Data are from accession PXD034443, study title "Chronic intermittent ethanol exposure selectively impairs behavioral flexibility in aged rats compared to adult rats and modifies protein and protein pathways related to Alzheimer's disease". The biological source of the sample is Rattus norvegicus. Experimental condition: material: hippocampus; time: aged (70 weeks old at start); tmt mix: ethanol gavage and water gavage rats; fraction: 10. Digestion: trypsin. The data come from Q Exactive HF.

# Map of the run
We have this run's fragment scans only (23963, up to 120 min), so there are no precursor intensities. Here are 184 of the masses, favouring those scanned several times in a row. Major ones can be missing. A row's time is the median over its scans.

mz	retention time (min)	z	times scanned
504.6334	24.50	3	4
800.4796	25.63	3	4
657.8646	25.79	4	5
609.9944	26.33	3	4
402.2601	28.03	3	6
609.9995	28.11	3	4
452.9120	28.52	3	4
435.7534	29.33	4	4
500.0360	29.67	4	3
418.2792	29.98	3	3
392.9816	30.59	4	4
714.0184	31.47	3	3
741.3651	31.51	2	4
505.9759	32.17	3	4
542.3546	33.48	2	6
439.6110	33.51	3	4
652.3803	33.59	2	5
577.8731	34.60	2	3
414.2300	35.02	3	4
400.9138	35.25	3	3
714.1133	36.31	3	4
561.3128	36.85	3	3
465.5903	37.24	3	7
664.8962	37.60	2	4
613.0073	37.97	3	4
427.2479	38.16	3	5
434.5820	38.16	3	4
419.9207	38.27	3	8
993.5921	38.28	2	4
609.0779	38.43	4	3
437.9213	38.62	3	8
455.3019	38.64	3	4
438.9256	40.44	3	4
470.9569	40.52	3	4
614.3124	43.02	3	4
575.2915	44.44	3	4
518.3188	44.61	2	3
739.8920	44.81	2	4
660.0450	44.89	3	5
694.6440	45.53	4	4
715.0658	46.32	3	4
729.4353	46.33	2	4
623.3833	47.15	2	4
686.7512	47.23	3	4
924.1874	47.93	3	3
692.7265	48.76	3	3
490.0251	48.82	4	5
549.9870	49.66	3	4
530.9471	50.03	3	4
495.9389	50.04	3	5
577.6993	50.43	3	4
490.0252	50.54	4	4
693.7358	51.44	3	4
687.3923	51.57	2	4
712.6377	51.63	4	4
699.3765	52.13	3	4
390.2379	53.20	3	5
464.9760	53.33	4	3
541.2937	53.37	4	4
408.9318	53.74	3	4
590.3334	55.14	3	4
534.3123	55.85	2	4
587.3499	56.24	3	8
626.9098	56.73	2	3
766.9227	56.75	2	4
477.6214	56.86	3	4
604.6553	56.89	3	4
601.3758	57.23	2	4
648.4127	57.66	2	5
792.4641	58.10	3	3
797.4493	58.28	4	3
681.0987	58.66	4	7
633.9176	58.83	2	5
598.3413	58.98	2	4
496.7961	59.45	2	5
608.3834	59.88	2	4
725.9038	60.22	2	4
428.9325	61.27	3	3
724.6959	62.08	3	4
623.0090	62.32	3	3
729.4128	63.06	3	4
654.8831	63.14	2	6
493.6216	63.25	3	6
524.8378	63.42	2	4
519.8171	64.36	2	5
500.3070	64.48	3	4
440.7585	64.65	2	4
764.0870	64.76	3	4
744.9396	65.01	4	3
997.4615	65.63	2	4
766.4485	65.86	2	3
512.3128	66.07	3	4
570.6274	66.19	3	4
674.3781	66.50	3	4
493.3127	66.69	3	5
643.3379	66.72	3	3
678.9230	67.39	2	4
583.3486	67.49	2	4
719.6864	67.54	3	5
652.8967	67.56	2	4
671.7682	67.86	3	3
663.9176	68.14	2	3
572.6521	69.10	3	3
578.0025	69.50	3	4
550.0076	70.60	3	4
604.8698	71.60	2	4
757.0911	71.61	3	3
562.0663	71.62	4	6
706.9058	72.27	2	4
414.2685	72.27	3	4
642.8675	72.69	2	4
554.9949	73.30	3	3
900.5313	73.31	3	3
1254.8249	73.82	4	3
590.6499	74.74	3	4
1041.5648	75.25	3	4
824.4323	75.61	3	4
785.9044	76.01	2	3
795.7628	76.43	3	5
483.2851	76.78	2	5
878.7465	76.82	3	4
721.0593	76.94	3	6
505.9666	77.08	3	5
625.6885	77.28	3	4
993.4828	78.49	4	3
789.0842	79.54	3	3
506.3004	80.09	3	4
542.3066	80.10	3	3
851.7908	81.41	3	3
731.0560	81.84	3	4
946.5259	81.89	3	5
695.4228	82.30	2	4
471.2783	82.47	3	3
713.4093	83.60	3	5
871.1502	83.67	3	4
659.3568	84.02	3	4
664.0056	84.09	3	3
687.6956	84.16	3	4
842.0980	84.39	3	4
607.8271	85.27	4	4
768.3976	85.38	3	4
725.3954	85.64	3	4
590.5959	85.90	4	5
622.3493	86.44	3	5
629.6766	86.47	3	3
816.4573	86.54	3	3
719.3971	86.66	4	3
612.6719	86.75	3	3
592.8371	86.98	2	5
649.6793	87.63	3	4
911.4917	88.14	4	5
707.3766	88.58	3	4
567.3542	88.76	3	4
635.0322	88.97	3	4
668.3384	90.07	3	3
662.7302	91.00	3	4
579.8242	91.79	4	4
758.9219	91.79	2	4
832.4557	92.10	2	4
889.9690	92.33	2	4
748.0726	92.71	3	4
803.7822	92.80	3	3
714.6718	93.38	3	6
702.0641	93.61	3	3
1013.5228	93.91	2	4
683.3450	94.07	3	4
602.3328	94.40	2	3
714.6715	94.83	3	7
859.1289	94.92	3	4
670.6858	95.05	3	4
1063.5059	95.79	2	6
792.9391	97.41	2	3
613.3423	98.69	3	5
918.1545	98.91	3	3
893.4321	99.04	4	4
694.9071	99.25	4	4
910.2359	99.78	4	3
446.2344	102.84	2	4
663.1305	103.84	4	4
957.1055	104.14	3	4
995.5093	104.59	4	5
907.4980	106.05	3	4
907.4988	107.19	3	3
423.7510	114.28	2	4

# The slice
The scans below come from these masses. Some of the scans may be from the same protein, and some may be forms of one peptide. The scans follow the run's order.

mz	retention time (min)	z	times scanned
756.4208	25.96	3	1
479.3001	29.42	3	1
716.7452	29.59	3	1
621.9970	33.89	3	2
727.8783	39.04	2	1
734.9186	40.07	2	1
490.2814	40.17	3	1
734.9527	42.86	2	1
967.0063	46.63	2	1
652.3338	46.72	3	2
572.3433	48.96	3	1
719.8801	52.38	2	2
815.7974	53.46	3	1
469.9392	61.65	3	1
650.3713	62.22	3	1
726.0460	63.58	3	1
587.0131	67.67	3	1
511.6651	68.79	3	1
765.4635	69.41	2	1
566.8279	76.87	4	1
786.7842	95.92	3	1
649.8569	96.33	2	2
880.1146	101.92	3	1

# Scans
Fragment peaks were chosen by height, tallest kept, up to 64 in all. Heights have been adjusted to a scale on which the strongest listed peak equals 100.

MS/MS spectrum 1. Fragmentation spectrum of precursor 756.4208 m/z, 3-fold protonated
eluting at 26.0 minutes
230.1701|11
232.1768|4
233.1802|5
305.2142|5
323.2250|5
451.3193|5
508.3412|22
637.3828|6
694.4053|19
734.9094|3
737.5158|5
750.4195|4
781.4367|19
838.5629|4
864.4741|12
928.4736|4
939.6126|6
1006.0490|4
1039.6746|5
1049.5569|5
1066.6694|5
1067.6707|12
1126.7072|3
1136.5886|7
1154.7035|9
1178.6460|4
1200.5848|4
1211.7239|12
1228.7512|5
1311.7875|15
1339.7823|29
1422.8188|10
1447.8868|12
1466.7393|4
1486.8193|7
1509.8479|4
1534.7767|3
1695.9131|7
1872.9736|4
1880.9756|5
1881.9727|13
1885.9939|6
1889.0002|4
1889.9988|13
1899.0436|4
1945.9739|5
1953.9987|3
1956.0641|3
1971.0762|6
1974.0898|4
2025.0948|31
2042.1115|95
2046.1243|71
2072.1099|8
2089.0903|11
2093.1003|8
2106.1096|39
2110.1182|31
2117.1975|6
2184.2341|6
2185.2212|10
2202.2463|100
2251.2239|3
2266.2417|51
Peak identities: 305.2142 (cleaved tag), 451.3193 (y1), 508.3412 (y2), 637.3828 (y3), 694.4053 (y4), 734.9094 (b8-18^2), 737.5158 (b1), 750.4195 (precursor-18^3), 781.4367 (y5), 838.5629 (b2), 864.4741 (y6-64), 928.4736 (y6), 939.6126 (b3), 1039.6746 (a4), 1049.5569 (y8-64), 1067.6707 (b4), 1126.7072 (a5), 1136.5886 (y9-64), 1154.7035 (b5), 1200.5848 (y9), 1211.7239 (b6), 1311.7875 (a7), 1339.7823 (b7), 1422.8188 (b8-64), 1466.7393 (y12-64), 1486.8193 (b8), 1509.8479 (b9-64), 1695.9131 (b11-64)
Proposed peptide: [+304.2071]-K[+304.2071]TTQSGQM[+15.9949]SGEGK[+304.2071]
Est. probability: 99%

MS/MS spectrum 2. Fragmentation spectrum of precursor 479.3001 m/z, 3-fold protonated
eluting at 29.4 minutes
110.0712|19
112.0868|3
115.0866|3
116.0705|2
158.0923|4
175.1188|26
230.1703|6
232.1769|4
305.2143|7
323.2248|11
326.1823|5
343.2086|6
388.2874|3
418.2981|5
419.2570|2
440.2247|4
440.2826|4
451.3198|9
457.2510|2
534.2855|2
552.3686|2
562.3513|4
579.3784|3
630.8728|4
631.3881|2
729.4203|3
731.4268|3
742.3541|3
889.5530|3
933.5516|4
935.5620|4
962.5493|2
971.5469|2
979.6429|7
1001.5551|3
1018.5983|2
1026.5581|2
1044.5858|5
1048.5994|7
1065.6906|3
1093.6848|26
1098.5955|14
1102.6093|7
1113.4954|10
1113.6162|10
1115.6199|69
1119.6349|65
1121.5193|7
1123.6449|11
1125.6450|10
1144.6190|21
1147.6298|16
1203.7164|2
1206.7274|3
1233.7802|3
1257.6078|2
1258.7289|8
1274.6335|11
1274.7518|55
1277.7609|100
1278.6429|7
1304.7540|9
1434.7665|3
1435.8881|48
Peak identities: 112.0868 (R-17 immonium), 158.0923 (y1-17), 175.1188 (y1), 305.2143 (cleaved tag), 326.1823 (y3-17), 343.2086 (y3), 418.2981 (b1), 440.2247 (y4-17), 457.2510 (y4), 631.3881 (b6^2), 889.5530 (y5), 979.6429 (b3), 1018.5983 (y6), 1065.6906 (a4), 1093.6848 (b4), 1435.8881 (precursor)
Proposed peptide: [+304.2071]-IEK[+304.2071]NPAR
Est. probability: 90%

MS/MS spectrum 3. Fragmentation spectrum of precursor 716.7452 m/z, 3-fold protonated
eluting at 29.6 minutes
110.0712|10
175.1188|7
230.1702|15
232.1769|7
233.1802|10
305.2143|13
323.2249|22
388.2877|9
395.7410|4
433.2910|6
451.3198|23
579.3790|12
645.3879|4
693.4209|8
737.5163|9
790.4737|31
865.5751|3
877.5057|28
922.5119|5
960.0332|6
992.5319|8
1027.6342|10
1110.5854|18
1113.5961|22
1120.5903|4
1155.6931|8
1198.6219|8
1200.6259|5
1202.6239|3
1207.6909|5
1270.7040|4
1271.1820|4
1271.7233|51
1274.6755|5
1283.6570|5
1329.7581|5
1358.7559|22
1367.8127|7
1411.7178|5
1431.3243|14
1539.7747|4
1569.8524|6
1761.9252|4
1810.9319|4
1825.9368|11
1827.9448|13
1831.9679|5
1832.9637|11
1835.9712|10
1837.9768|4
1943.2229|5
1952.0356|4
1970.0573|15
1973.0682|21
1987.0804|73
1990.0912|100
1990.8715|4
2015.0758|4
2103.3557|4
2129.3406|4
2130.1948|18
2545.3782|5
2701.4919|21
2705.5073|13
Peak identities: 305.2143 (cleaved tag), 395.7410 (y4^2), 433.2910 (b2^2), 451.3198 (y1), 579.3790 (y2), 693.4209 (y3), 737.5163 (b1), 790.4737 (y4), 865.5751 (b2), 877.5057 (y5), 992.5319 (y6), 1120.5903 (y7), 1271.7233 (b5), 1283.6570 (y8), 1358.7559 (b6), 1411.7178 (y9), 1569.8524 (b8)
Proposed peptide: [+304.2071]-K[+304.2071]QYQDSPNQK[+304.2071]
Est. probability: 99%

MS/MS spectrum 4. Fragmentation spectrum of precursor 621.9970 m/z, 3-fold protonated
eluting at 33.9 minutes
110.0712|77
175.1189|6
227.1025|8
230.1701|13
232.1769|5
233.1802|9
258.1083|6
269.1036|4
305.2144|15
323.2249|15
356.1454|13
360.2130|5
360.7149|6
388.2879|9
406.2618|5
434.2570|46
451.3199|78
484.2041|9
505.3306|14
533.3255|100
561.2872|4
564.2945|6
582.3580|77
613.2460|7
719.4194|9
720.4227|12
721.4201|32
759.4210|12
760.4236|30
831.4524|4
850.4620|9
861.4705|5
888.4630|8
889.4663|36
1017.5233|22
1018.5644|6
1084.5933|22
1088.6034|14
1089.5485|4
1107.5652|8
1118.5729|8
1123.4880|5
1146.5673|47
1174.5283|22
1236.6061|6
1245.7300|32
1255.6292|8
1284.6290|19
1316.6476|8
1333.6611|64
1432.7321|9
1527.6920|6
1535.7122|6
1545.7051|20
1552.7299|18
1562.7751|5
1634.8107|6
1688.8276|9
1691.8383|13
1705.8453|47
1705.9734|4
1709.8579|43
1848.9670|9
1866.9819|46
Peak identities: 110.0712 (H immonium), 305.2144 (cleaved tag), 356.1454 (PEE internal), 360.2130 (y3^2), 406.2618 (a1), 434.2570 (b1), 451.3199 (y1), 484.2041 (PEEQ internal), 505.3306 (a2), 533.3255 (b2), 582.3580 (y2), 613.2460 (PEEQE internal), 719.4194 (y3), 759.4210 (b4), 888.4630 (b5)
Proposed peptide: [+304.2071]-EVPEEQEHMK[+304.2071]
Est. probability: 99%

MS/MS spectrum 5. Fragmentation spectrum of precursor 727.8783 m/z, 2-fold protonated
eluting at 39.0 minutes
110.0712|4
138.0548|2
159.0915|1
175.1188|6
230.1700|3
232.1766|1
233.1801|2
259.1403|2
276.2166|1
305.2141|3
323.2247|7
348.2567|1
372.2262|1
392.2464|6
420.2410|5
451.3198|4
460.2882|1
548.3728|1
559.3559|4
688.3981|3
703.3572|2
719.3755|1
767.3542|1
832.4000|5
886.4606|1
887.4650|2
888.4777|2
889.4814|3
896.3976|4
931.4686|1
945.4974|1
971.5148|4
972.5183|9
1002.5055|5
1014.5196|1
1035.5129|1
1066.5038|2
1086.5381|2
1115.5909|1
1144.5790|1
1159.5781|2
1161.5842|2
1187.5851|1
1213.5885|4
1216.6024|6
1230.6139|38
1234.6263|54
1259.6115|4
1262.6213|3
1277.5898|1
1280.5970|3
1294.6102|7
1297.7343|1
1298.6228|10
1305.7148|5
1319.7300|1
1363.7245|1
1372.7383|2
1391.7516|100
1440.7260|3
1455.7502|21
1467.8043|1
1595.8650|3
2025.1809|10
Peak identities: 175.1188 (y1), 259.1403 (y2-17), 305.2141 (cleaved tag), 372.2262 (y3-17), 392.2464 (a1), 420.2410 (b1), 460.2882 (y4), 559.3559 (y5), 688.3981 (y6), 703.3572 (b4-64), 767.3542 (b4), 832.4000 (b5-64), 888.4777 (y8), 896.3976 (b5), 931.4686 (b6-64), 971.5148 (y9-64), 1002.5055 (b7-64), 1035.5129 (y9), 1066.5038 (b7), 1115.5909 (b8-64), 1161.5842 (b8-18), 1262.6213 (b9-18)
Proposed peptide: [+304.2071]-DM[+15.9949]AEEVAITR
Est. probability: 90%

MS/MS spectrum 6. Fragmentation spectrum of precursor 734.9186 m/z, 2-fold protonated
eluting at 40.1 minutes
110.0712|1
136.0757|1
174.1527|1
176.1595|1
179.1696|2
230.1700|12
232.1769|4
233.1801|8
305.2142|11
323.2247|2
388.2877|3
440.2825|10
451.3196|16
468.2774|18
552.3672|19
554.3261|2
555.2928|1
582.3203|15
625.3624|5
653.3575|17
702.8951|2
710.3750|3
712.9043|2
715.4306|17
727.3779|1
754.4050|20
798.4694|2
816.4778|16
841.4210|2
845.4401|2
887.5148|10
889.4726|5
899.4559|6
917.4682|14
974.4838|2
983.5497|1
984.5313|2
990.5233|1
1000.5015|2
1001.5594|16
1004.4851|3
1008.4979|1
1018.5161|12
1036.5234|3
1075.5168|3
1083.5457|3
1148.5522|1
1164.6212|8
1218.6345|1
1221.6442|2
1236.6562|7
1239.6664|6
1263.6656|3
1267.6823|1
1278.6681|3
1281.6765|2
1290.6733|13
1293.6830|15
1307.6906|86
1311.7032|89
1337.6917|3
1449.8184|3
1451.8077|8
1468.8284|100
Peak identities: 136.0757 (Y immonium), 305.2142 (cleaved tag), 440.2825 (a1), 451.3196 (y1), 468.2774 (b1), 552.3672 (y2), 554.3261 (a2), 582.3203 (b2), 625.3624 (a3), 653.3575 (b3), 715.4306 (y3), 754.4050 (b4), 798.4694 (y4-18), 816.4778 (y4), 887.5148 (y5), 889.4726 (a5), 899.4559 (b5-18), 917.4682 (b5), 983.5497 (y6-18), 984.5313 (y6-17), 990.5233 (a6), 1000.5015 (b6-18), 1001.5594 (y6), 1018.5161 (b6), 1468.8284 (precursor)
Proposed peptide: [+304.2071]-YNATYTK[+304.2071]
Est. probability: 99%

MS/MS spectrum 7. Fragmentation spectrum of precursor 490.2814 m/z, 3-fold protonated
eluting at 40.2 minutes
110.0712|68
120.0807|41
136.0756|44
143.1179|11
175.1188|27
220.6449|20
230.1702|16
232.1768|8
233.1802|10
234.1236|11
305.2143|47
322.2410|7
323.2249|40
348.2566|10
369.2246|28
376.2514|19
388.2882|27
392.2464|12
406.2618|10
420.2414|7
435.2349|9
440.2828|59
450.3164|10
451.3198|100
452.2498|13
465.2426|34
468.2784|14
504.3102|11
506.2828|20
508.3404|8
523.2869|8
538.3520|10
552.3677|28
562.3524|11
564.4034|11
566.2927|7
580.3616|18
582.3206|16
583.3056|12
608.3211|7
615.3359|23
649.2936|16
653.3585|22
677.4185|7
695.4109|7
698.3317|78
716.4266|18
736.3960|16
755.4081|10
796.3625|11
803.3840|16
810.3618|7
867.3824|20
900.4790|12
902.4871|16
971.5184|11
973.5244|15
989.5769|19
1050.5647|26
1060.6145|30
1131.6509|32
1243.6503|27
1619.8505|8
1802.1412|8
The same neutral mass as scan 6, at another charge and at about the same time. The peaks in common include scan 6's b1, b2, b3, y1 and y2.
Peak identities: 136.0756 (Y immonium), 305.2143 (cleaved tag), 440.2828 (a1), 451.3198 (y1), 468.2784 (b1), 552.3677 (y2), 582.3206 (b2), 653.3585 (b3), 736.3960 (b4-18)
Proposed peptide: [+304.2071]-YNATYTK[+304.2071]
Est. probability: 95%

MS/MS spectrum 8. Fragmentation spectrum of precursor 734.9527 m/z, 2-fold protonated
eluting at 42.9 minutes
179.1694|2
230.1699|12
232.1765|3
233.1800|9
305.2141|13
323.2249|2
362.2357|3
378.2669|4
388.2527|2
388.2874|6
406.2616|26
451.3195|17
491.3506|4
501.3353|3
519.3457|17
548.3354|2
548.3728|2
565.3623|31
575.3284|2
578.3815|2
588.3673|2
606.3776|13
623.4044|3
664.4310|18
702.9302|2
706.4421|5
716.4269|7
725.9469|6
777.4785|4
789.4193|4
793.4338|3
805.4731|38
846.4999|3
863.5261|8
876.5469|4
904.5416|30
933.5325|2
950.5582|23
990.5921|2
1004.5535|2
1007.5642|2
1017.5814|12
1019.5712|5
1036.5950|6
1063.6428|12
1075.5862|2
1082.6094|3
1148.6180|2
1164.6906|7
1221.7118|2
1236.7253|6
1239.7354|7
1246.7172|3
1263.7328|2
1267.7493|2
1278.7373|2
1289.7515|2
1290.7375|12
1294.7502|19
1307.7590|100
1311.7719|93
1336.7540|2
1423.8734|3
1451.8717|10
Peak identities: 305.2141 (cleaved tag), 378.2669 (a1), 406.2616 (b1), 451.3195 (y1), 491.3506 (a2), 501.3353 (b2-18), 519.3457 (b2), 548.3354 (y2-17), 565.3623 (y2), 578.3815 (a3), 588.3673 (b3-18), 606.3776 (b3), 664.4310 (y3), 716.4269 (b4-18), 725.9469 (precursor-18^2), 777.4785 (a5), 805.4731 (b5), 846.4999 (y5-17), 863.5261 (y5), 876.5469 (a6), 904.5416 (b6), 933.5325 (y6-17), 950.5582 (y6), 1063.6428 (y7)
Proposed peptide: [+304.2071]-TISQAVNK[+304.2071]
Est. probability: 99%

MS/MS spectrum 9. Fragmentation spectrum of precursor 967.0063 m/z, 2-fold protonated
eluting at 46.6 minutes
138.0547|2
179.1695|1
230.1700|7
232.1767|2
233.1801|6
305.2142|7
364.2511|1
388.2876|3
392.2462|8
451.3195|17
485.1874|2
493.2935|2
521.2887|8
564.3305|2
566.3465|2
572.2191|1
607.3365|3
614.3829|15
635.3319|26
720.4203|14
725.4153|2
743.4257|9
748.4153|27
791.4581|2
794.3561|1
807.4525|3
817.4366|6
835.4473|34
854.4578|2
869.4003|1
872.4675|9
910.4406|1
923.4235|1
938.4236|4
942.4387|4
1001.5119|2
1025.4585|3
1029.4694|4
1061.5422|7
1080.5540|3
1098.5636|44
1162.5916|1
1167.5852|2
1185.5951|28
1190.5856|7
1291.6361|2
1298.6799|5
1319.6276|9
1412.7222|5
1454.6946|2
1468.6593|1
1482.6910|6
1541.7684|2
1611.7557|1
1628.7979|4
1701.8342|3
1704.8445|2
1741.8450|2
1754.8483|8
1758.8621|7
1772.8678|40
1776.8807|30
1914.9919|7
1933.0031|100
Peak identities: 305.2142 (cleaved tag), 364.2511 (a1), 392.2462 (b1), 451.3195 (y1), 485.1874 (PEEE internal), 493.2935 (a2), 521.2887 (b2), 607.3365 (a3), 614.3829 (y2), 635.3319 (b3), 720.4203 (a4), 725.4153 (y3-18), 743.4257 (y3), 748.4153 (b4), 807.4525 (a5), 817.4366 (b5-18), 835.4473 (b5), 854.4578 (y4-18), 872.4675 (y4), 1001.5119 (y5), 1061.5422 (b7), 1080.5540 (y6-18), 1098.5636 (y6), 1162.5916 (a8), 1167.5852 (y7-18), 1185.5951 (y7), 1190.5856 (b8), 1291.6361 (a9), 1298.6799 (y8), 1319.6276 (b9), 1412.7222 (y9), 1454.6946 (a10), 1482.6910 (b10), 1541.7684 (y10), 1933.0031 (precursor)
Proposed peptide: [+304.2071]-SENISPEEEYK[+304.2071]
Est. probability: 99%

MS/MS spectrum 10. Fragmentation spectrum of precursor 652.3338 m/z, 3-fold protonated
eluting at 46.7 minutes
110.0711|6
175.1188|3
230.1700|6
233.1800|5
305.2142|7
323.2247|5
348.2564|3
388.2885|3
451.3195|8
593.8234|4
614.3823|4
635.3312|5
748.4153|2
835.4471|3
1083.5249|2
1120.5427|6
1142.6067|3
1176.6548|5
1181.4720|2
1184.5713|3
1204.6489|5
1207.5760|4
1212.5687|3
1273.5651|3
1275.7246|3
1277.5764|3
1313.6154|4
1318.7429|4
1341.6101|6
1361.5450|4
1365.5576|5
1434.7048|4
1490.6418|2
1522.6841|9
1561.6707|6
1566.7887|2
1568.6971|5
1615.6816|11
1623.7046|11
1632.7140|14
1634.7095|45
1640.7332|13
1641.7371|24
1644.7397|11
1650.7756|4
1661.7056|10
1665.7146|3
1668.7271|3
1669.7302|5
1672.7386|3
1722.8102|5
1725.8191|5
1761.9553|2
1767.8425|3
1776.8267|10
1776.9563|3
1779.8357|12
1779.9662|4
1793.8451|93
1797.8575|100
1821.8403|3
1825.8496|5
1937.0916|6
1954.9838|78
Peak identities: 305.2142 (cleaved tag), 451.3195 (y1), 614.3823 (y2), 635.3312 (b3), 748.4153 (b4), 835.4471 (b5), 1083.5249 (b7), 1120.5427 (y6), 1184.5713 (a8), 1207.5760 (y7), 1212.5687 (b8), 1313.6154 (a9), 1341.6101 (b9), 1434.7048 (y9), 1954.9838 (precursor)
Proposed peptide: [+304.2071]-SENISPEEEYK[+304.2071], carrying a sodium ion in place of a proton (+21.982 Da) at an undetermined site
Est. probability: 40%

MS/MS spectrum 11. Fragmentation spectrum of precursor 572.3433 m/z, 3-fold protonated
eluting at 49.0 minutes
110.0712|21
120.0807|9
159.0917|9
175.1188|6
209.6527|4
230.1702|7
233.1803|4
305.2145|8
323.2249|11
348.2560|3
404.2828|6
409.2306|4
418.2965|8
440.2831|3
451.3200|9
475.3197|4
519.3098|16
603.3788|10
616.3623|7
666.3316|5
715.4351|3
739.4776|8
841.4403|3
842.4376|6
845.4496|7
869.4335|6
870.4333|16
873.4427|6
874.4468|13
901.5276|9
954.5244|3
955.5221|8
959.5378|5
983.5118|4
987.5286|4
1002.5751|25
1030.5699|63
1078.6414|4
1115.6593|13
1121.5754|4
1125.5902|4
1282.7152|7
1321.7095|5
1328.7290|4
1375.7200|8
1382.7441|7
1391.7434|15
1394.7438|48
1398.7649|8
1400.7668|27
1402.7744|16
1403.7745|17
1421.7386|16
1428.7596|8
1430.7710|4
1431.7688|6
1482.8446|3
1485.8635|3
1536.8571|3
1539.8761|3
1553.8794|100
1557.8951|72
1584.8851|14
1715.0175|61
Peak identities: -
Proposed peptide: unidentified

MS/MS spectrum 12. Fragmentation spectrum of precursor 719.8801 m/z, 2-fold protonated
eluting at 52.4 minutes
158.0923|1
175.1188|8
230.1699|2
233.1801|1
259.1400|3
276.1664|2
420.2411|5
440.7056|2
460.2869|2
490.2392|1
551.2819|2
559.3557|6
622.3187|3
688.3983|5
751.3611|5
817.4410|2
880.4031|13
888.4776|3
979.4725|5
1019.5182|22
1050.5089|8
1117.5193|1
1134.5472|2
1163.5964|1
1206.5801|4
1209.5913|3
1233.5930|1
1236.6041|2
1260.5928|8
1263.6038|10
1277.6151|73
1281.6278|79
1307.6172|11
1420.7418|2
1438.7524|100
Compared with scan 5, the neutral mass is about 16.00 Da lighter. The peaks in common include scan 5's b1, y1, y4, y5, y6 and y8. Moved by the same mass: that scan's b4 to 751.3611, b5 to 880.4031, b7 to 1050.5089, y9 to 1019.5182.
Peak identities: 158.0923 (y1-17), 175.1188 (y1), 259.1400 (y2-17), 276.1664 (y2), 420.2411 (b1), 460.2869 (y4), 551.2819 (b2), 559.3557 (y5), 622.3187 (b3), 688.3983 (y6), 751.3611 (b4), 817.4410 (y7), 880.4031 (b5), 888.4776 (y8), 979.4725 (b6), 1019.5182 (y9), 1050.5089 (b7), 1163.5964 (b8), 1438.7524 (precursor)
Proposed peptide: [+304.2071]-DMAEEVAITR
Est. probability: 99%

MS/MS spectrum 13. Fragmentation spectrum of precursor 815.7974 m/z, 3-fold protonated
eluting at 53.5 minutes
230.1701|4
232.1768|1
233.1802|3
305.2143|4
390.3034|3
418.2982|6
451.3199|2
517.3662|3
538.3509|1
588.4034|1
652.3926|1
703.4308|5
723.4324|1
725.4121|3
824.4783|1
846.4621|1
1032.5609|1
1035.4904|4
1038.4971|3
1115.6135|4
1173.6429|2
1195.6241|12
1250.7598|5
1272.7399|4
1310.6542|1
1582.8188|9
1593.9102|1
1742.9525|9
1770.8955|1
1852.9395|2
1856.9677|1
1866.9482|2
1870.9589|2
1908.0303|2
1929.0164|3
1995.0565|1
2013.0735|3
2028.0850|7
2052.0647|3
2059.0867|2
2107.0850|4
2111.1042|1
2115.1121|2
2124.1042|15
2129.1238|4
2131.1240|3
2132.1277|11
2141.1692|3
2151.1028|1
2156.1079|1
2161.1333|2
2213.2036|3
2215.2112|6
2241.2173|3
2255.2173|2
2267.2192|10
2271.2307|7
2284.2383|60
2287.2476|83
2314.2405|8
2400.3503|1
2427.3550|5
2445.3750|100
Peak identities: 305.2143 (cleaved tag), 390.3034 (a1), 418.2982 (b1), 451.3199 (y1), 517.3662 (b2), 538.3509 (y2), 588.4034 (b3), 652.3926 (y3), 703.4308 (b4), 723.4324 (y4), 824.4783 (y5), 1173.6429 (y8), 1272.7399 (b6), 1310.6542 (y9), 1742.9525 (y10), 1908.0303 (b12), 1929.0164 (y12), 1995.0565 (b13), 2028.0850 (y13), 2445.3750 (precursor)
Proposed peptide: [+304.2071]-IVADK[+304.2071]DYSVTANSK[+304.2071] + a sodium ion in place of a proton (+21.982 Da) (site open)
Est. probability: 40%

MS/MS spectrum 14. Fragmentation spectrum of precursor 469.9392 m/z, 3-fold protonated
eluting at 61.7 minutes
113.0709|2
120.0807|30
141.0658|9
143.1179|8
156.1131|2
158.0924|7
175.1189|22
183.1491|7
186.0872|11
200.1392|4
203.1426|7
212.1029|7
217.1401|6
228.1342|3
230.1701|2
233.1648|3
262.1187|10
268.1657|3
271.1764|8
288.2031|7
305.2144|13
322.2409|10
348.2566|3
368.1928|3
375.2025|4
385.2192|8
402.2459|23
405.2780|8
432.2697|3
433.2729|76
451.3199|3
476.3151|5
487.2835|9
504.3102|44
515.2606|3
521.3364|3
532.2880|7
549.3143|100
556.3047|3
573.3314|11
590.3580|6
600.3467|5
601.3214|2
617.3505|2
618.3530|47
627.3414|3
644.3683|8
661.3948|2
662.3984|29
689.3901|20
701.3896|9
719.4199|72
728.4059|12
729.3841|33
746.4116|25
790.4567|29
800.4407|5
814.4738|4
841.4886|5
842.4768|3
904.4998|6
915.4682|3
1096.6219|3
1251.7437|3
Peak identities: 120.0807 (F immonium), 158.0924 (y1-17), 175.1189 (y1), 186.0872 (AN internal), 200.1392 (NL-28 internal), 228.1342 (NL internal), 262.1187 (FN internal), 271.1764 (y2-17), 288.2031 (y2), 305.2144 (cleaved tag), 375.2025 (LFN internal), 385.2192 (y3-17), 402.2459 (y3), 405.2780 (a1), 433.2729 (b1), 476.3151 (a2), 487.2835 (b2-17), 504.3102 (b2), 532.2880 (y4-17), 549.3143 (y4), 590.3580 (a3), 600.3467 (b3-18), 601.3214 (b3-17), 618.3530 (b3), 661.3948 (a4), 662.3984 (y5), 689.3901 (b4), 719.4199 (y6), 728.4059 (b5-18), 729.3841 (b5-17), 746.4116 (b5), 790.4567 (y7), 841.4886 (b6-18), 842.4768 (b6-17), 904.4998 (y8)
Proposed peptide: [+304.2071]-QANAGLFNLR
Est. probability: 99%

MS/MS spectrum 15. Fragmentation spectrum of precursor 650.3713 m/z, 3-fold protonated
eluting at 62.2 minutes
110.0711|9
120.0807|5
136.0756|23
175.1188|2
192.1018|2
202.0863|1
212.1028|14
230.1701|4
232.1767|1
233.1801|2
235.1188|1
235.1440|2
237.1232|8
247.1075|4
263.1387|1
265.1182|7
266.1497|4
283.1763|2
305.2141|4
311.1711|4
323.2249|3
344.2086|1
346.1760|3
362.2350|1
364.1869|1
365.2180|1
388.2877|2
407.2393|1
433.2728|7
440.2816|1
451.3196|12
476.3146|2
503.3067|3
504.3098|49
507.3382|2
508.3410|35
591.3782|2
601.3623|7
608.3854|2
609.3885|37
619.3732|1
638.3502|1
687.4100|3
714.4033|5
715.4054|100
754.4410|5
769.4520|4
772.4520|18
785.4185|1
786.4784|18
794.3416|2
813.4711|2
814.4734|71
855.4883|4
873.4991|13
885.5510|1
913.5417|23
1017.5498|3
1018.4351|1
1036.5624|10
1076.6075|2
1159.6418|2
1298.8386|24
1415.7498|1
Peak identities: 136.0756 (Y immonium), 212.1028 (PN internal), 235.1440 (VY-28 internal), 237.1232 (YT-28 internal), 247.1075 (YT-18 internal), 263.1387 (VY internal), 265.1182 (YT internal), 305.2141 (cleaved tag), 311.1711 (PNV internal), 346.1760 (VYT-18 internal), 362.2350 (b1), 364.1869 (VYT internal), 433.2728 (b2), 451.3196 (y1), 476.3146 (a3), 504.3098 (b3), 508.3410 (y2), 591.3782 (y3-18), 601.3623 (b4), 609.3885 (y3), 687.4100 (a5), 715.4054 (b5), 754.4410 (y4-18), 772.4520 (y4), 786.4784 (a6), 814.4734 (b6), 855.4883 (y5-18), 873.4991 (y5), 885.5510 (a7), 913.5417 (b7), 1036.5624 (y6), 1076.6075 (b8), 1159.6418 (b9-18)
Proposed peptide: [+304.2071]-GAAPNVVYTYTGK[+304.2071]
Est. probability: 99%
Likely co-fragmented peptide: [+304.2071]-MTTFFSHNFNEDR (3+, m/z 650.64): 175.1188 (y1), 638.3502 (b3), 785.4185 (b4), 794.3416 (y6), 1018.4351 (y8)

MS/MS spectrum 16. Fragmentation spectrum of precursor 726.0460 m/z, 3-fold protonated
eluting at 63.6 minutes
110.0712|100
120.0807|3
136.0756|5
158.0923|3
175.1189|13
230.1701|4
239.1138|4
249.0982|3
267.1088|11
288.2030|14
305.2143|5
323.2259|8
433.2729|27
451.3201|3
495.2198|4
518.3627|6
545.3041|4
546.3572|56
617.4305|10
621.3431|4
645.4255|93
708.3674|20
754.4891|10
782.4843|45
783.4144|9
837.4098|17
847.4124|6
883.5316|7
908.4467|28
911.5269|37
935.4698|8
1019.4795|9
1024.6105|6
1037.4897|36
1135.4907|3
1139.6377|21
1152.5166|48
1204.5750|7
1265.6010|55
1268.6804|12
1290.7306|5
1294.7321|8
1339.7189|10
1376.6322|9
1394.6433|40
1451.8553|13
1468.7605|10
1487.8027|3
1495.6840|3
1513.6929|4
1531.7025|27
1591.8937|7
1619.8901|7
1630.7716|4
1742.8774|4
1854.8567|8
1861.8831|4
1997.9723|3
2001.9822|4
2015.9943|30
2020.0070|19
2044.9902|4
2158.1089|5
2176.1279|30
Peak identities: 110.0712 (H immonium), 136.0756 (Y immonium), 158.0923 (y1-17), 175.1189 (y1), 239.1138 (HE-28 internal), 249.0982 (HE-18 internal), 267.1088 (HE internal), 288.2030 (y2), 305.2143 (cleaved tag), 433.2729 (b1), 495.2198 (HELD internal), 518.3627 (a2), 545.3041 (y4), 546.3572 (b2), 617.4305 (a3), 645.4255 (b3), 708.3674 (y5), 754.4891 (a4), 782.4843 (b4), 837.4098 (y6), 883.5316 (a5), 908.4467 (y7), 911.5269 (b5), 1019.4795 (y8-18), 1024.6105 (b6), 1037.4897 (y8), 1135.4907 (y9-17), 1139.6377 (b7), 1152.5166 (y9), 1265.6010 (y10), 1268.6804 (b8), 1339.7189 (b9), 1376.6322 (y11-18), 1394.6433 (y11), 1468.7605 (b10), 1513.6929 (y12-18), 1531.7025 (y12), 1630.7716 (y13), 2176.1279 (precursor)
Proposed peptide: [+304.2071]-QLVHELDEAEYQEIR
Est. probability: 99%

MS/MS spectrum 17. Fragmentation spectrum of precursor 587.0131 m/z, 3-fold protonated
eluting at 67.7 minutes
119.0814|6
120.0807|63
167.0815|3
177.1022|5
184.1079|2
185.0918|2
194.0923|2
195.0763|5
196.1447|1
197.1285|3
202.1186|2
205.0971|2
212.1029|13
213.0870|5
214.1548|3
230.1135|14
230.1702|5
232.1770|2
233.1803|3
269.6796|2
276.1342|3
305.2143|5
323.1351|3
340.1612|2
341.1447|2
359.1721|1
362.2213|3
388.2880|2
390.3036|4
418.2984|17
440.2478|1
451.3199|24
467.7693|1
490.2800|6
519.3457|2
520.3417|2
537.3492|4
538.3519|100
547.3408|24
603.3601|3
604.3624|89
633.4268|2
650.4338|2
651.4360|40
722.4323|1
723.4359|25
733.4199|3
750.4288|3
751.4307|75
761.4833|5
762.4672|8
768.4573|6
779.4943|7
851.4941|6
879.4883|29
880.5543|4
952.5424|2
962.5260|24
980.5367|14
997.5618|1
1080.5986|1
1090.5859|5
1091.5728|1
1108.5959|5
Peak identities: 120.0807 (F immonium), 177.1022 (GF-28 internal), 202.1186 (QT-28 internal), 205.0971 (GF internal), 212.1029 (QT-18 internal), 230.1135 (QT internal), 269.6796 (y2^2), 276.1342 (FQ internal), 305.2143 (cleaved tag), 390.3036 (a1), 418.2984 (b1), 451.3199 (y1), 519.3457 (a2), 520.3417 (y2-18), 538.3519 (y2), 547.3408 (b2), 604.3624 (b3), 633.4268 (y3-18), 651.4360 (y3), 723.4359 (a4), 733.4199 (b4-18), 751.4307 (b4), 761.4833 (y4-18), 762.4672 (y4-17), 779.4943 (y4), 851.4941 (a5), 879.4883 (b5), 952.5424 (a6), 962.5260 (b6-18), 980.5367 (b6), 1080.5986 (a7), 1090.5859 (b7-18), 1091.5728 (b7-17), 1108.5959 (b7)
Proposed peptide: [+304.2071]-LEGFQTQISK[+304.2071]
Est. probability: 99%

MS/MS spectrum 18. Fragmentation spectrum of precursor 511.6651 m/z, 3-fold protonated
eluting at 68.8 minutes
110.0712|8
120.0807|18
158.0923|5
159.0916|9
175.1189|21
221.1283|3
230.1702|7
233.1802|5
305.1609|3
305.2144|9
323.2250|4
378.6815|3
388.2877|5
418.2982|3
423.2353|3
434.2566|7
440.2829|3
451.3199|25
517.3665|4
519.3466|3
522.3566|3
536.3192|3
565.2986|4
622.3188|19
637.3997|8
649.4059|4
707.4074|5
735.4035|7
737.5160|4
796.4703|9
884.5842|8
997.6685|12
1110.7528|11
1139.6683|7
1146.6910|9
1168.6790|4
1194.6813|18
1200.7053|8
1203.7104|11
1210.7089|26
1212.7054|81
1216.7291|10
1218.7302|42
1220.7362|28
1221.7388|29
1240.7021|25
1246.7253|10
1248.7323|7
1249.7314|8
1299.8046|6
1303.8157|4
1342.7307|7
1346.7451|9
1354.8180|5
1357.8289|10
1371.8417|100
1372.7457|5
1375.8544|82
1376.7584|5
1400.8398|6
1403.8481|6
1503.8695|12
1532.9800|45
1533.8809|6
Peak identities: 120.0807 (F immonium), 158.0923 (y1-17), 175.1189 (y1), 305.1609 (y2-17), 305.2144 (cleaved tag), 423.2353 (y3), 536.3192 (y4), 649.4059 (y5), 737.5160 (b1), 796.4703 (y6), 884.5842 (b2), 997.6685 (b3), 1110.7528 (b4), 1532.9800 (precursor)
Proposed peptide: [+304.2071]-K[+304.2071]FLLTFR
Est. probability: 90%

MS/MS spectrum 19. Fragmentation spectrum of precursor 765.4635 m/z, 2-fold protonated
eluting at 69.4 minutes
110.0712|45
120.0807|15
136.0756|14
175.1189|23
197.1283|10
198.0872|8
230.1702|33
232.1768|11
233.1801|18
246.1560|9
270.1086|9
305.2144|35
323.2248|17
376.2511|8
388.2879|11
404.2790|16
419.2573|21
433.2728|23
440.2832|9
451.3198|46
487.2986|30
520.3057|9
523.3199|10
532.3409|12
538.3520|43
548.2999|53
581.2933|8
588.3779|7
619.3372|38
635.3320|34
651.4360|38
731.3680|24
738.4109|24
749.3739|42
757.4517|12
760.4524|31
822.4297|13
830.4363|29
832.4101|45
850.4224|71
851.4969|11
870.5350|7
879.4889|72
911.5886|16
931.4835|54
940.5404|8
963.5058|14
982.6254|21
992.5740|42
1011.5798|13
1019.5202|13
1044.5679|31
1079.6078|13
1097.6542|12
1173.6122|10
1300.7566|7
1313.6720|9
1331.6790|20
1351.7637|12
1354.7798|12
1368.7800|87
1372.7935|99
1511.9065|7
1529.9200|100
Peak identities: 120.0807 (F immonium), 305.2144 (cleaved tag), 433.2728 (b1), 451.3198 (y1), 520.3057 (a2), 538.3520 (y2), 548.2999 (b2), 619.3372 (b3), 651.4360 (y3), 749.3739 (b4-17), 851.4969 (a5), 879.4889 (b5), 911.5886 (y5), 982.6254 (y6), 992.5740 (b6), 1079.6078 (b7), 1097.6542 (y7), 1529.9200 (precursor)
Proposed peptide: [+304.2071]-QDAFLLSK[+304.2071]
Est. probability: 99%

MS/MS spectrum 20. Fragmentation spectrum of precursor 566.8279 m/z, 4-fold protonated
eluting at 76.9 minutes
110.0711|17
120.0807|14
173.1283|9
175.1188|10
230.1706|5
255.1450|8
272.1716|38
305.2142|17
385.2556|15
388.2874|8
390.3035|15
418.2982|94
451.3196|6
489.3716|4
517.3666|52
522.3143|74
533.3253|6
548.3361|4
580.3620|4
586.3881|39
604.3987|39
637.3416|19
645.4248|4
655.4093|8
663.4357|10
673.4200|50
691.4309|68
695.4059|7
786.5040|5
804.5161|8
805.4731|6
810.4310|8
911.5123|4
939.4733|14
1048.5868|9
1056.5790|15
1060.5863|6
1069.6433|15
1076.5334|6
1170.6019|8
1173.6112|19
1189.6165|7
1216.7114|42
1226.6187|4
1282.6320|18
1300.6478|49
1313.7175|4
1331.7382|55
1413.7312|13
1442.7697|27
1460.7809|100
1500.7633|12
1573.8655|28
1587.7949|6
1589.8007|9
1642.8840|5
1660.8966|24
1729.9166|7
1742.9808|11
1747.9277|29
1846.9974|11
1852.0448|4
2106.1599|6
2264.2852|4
Peak identities: 110.0711 (H immonium), 120.0807 (F immonium), 175.1188 (y1), 255.1450 (y2-17), 272.1716 (y2), 305.2142 (cleaved tag), 385.2556 (y3), 390.3035 (a1), 418.2982 (b1), 489.3716 (a2), 517.3666 (b2), 522.3143 (y4), 548.3361 (K[+304.2071]D internal), 586.3881 (b3-18), 604.3987 (b3), 637.3416 (y5), 663.4357 (a4), 673.4200 (b4-18), 691.4309 (b4), 695.4059 (DFK[+304.2071] internal), 786.5040 (b5-18), 804.5161 (b5), 805.4731 (b9-18^2), 810.4310 (DFK[+304.2071]D internal), 1048.5868 (b7), 1069.6433 (y6), 1216.7114 (y7), 1313.7175 (y8-18), 1331.7382 (y8), 1442.7697 (y9-18), 1460.7809 (y9), 1573.8655 (y10), 1642.8840 (y11-18), 1660.8966 (y11), 1729.9166 (y12-18), 1742.9808 (b10), 1747.9277 (y12), 1846.9974 (y13), 2264.2852 (precursor)
Proposed peptide: [+304.2071]-LVSSIEDFK[+304.2071]DHIPR
Est. probability: 99%

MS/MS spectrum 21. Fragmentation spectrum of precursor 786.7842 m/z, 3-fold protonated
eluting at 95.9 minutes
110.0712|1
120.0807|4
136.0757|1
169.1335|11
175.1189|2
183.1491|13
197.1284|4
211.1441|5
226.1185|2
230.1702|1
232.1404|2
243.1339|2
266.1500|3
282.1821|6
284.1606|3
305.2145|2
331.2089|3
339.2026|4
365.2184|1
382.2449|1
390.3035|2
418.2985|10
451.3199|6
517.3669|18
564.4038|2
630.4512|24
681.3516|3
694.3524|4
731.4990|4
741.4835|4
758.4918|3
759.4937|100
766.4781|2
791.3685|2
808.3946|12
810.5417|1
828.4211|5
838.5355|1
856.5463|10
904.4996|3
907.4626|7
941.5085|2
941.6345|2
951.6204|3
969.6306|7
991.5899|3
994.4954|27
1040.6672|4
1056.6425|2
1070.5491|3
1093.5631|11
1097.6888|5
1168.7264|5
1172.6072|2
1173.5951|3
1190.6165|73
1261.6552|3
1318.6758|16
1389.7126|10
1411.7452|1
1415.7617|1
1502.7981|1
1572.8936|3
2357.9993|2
Peak identities: 120.0807 (F immonium), 169.1335 (PV-28 internal), 175.1189 (y1), 183.1491 (PI-28 internal), 197.1284 (PV internal), 211.1441 (PI internal), 226.1185 (GAP internal), 232.1404 (y2), 243.1339 (LE internal), 266.1500 (PVS-18 internal), 282.1821 (PIA internal), 284.1606 (PVS internal), 305.2145 (cleaved tag), 331.2089 (y3), 339.2026 (PIAG internal), 390.3035 (a1), 418.2985 (b1), 517.3669 (b2), 630.4512 (b3), 694.3524 (y6), 731.4990 (a4), 741.4835 (b4-18), 759.4937 (b4), 791.3685 (y7-17), 808.3946 (y7), 838.5355 (b5-18), 856.5463 (b5), 907.4626 (y8), 941.6345 (a6), 951.6204 (b6-18), 969.6306 (b6), 994.4954 (y9), 1040.6672 (b7), 1093.5631 (y10), 1097.6888 (b8), 1168.7264 (b9), 1172.6072 (y11-18), 1173.5951 (y11-17), 1190.6165 (y11), 1261.6552 (y12), 1318.6758 (y13), 1389.7126 (y14), 1502.7981 (y15)
Proposed peptide: [+304.2071]-LVLEPIAGAPVSVNFSEVGR
Est. probability: 99%

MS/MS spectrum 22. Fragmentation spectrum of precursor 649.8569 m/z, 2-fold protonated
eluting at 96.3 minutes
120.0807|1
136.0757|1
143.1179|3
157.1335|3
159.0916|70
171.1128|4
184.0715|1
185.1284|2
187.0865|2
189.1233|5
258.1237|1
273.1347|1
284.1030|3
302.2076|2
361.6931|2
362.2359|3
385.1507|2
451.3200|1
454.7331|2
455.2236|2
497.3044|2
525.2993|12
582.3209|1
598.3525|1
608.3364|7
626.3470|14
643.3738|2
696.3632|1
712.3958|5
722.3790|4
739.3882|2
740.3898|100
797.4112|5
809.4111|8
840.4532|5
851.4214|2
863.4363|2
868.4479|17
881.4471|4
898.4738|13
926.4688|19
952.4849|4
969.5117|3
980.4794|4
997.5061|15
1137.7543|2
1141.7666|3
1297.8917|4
Peak identities: 136.0757 (Y immonium), 157.1335 (AI-28 internal), 159.0916 (W immonium), 171.1128 (y2-18), 185.1284 (AI internal), 189.1233 (y2), 258.1237 (WA internal), 302.2076 (y3), 362.2359 (b1), 497.3044 (a2), 525.2993 (b2), 598.3525 (a3), 608.3364 (b3-18), 626.3470 (b3), 712.3958 (a4), 722.3790 (b4-18), 740.3898 (b4), 898.4738 (a5), 926.4688 (b5), 969.5117 (a6), 980.4794 (b6-17), 997.5061 (b6)
Proposed peptide: [+304.2071]-GYTNWAIGL
Est. probability: 99%

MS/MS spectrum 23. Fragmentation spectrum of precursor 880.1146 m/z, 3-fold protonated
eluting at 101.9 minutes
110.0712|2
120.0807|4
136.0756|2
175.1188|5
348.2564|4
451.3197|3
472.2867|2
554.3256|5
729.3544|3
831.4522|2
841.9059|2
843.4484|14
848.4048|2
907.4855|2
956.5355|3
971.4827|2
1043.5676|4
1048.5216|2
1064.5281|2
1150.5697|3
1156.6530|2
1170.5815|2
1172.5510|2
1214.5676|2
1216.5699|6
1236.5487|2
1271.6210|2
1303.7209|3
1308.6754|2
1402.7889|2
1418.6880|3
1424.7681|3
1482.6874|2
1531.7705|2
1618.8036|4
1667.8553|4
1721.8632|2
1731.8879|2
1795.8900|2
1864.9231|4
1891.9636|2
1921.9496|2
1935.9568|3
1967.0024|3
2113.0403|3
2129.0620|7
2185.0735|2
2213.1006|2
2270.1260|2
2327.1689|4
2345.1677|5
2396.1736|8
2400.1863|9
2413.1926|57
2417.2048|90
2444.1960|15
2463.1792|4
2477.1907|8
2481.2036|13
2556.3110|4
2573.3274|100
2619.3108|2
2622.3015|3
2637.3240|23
Peak identities: 120.0807 (F immonium), 136.0756 (Y immonium), 175.1188 (y1), 729.3544 (b4), 843.4484 (y7), 907.4855 (b6-64), 956.5355 (y8), 971.4827 (b6), 1043.5676 (y9), 1156.6530 (y10), 1172.5510 (b8-64), 1236.5487 (b8), 1271.6210 (b9-64), 1303.7209 (y11), 1402.7889 (y12), 1418.6880 (b10-64), 1482.6874 (b10), 1531.7705 (b11-64), 1618.8036 (b12-64), 1667.8553 (y14), 1731.8879 (b13-64), 1795.8900 (b13), 1891.9636 (y16-18), 1967.0024 (y17), 2113.0403 (y18-17), 2213.1006 (y19-64)
Proposed peptide: [+304.2071]-GM[+15.9949]YGIENEVFLSLPC[+57.0215]ILNAR plus a sodium ion in place of a proton (+21.982 Da), site not determined
Est. probability: 40%

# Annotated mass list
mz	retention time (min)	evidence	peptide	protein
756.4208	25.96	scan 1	[+304.2071]-K[+304.2071]TTQSGQM[+15.9949]SGEGK[+304.2071]	Cpsf6
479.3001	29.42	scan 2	[+304.2071]-IEK[+304.2071]NPAR	Pspc1
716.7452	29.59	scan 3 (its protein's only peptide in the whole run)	[+304.2071]-K[+304.2071]QYQDSPNQK[+304.2071]	Dcp2 (rests on one peptide)
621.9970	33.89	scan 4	[+304.2071]-EVPEEQEHMK[+304.2071]	Agpat5
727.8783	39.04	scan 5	[+304.2071]-DM[+15.9949]AEEVAITR	Ogdh
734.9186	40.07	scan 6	[+304.2071]-YNATYTK[+304.2071]	Agpat5
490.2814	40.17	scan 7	[+304.2071]-YNATYTK[+304.2071]	Agpat5
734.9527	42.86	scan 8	[+304.2071]-TISQAVNK[+304.2071]	Nckap1
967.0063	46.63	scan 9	[+304.2071]-SENISPEEEYK[+304.2071]	Nckap1
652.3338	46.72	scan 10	[+304.2071]-SENISPEEEYK[+304.2071] with a sodium ion in place of a proton (+21.982 Da) (unlocalised) (only a guess)	Nckap1, if the peptide is right
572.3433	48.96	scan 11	unknown	-
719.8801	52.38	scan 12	[+304.2071]-DMAEEVAITR	Ogdh
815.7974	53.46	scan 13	[+304.2071]-IVADK[+304.2071]DYSVTANSK[+304.2071], carrying a sodium ion in place of a proton (+21.982 Da) at an undetermined site (only a guess)	Ldhb, if the peptide is right
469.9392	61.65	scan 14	[+304.2071]-QANAGLFNLR	Thop1
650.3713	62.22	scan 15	[+304.2071]-GAAPNVVYTYTGK[+304.2071]	Cpsf6
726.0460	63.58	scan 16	[+304.2071]-QLVHELDEAEYQEIR	Psme1
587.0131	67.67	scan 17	[+304.2071]-LEGFQTQISK[+304.2071]	Psme1
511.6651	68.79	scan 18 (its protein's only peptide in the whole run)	[+304.2071]-K[+304.2071]FLLTFR	Adcy5 (rests on one peptide)
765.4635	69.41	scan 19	[+304.2071]-QDAFLLSK[+304.2071]	Thop1
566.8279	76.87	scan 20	[+304.2071]-LVSSIEDFK[+304.2071]DHIPR	Nckap1
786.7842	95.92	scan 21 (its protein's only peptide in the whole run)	[+304.2071]-LVLEPIAGAPVSVNFSEVGR	Radil (rests on one peptide)
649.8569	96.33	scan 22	[+304.2071]-GYTNWAIGL	Ldhb
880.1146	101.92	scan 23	[+304.2071]-GM[+15.9949]YGIENEVFLSLPC[+57.0215]ILNAR + a sodium ion in place of a proton (+21.982 Da) (site open) (only a guess)	Ldhb, if the peptide is right

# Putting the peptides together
- Scans 1 and 15: 2 peptides of Cleavage and polyadenylation specificity factor subunit 6 (Cpsf6, A6IGS9). These scans cover residues 67-79 and 173-185 of its 588 residues.
- Scans 4, 6 and 7: 2 peptides of 1-acylglycerol-3-phosphate O-acyltransferase 5 (Agpat5, A0ABK0M2Y8). These scans cover residues 177-183 and 270-279 of its 365 residues.
- Scans 8, 9 and 20: 3 peptides of Nck-associated protein 1 (Nckap1, P55161). These scans cover residues 636-643, 935-948 and 984-994 of its 1128 residues. Scan 10 may belong here too.
- Scans 14 and 19: 2 peptides of Thimet oligopeptidase (Thop1, P24155). These scans cover residues 544-553 and 668-675 of its 687 residues.
- Scans 16 and 17: 2 peptides of Proteasome activator complex subunit 1 (Psme1, Q63797). These scans cover residues 167-176 and 199-213 of its 249 residues.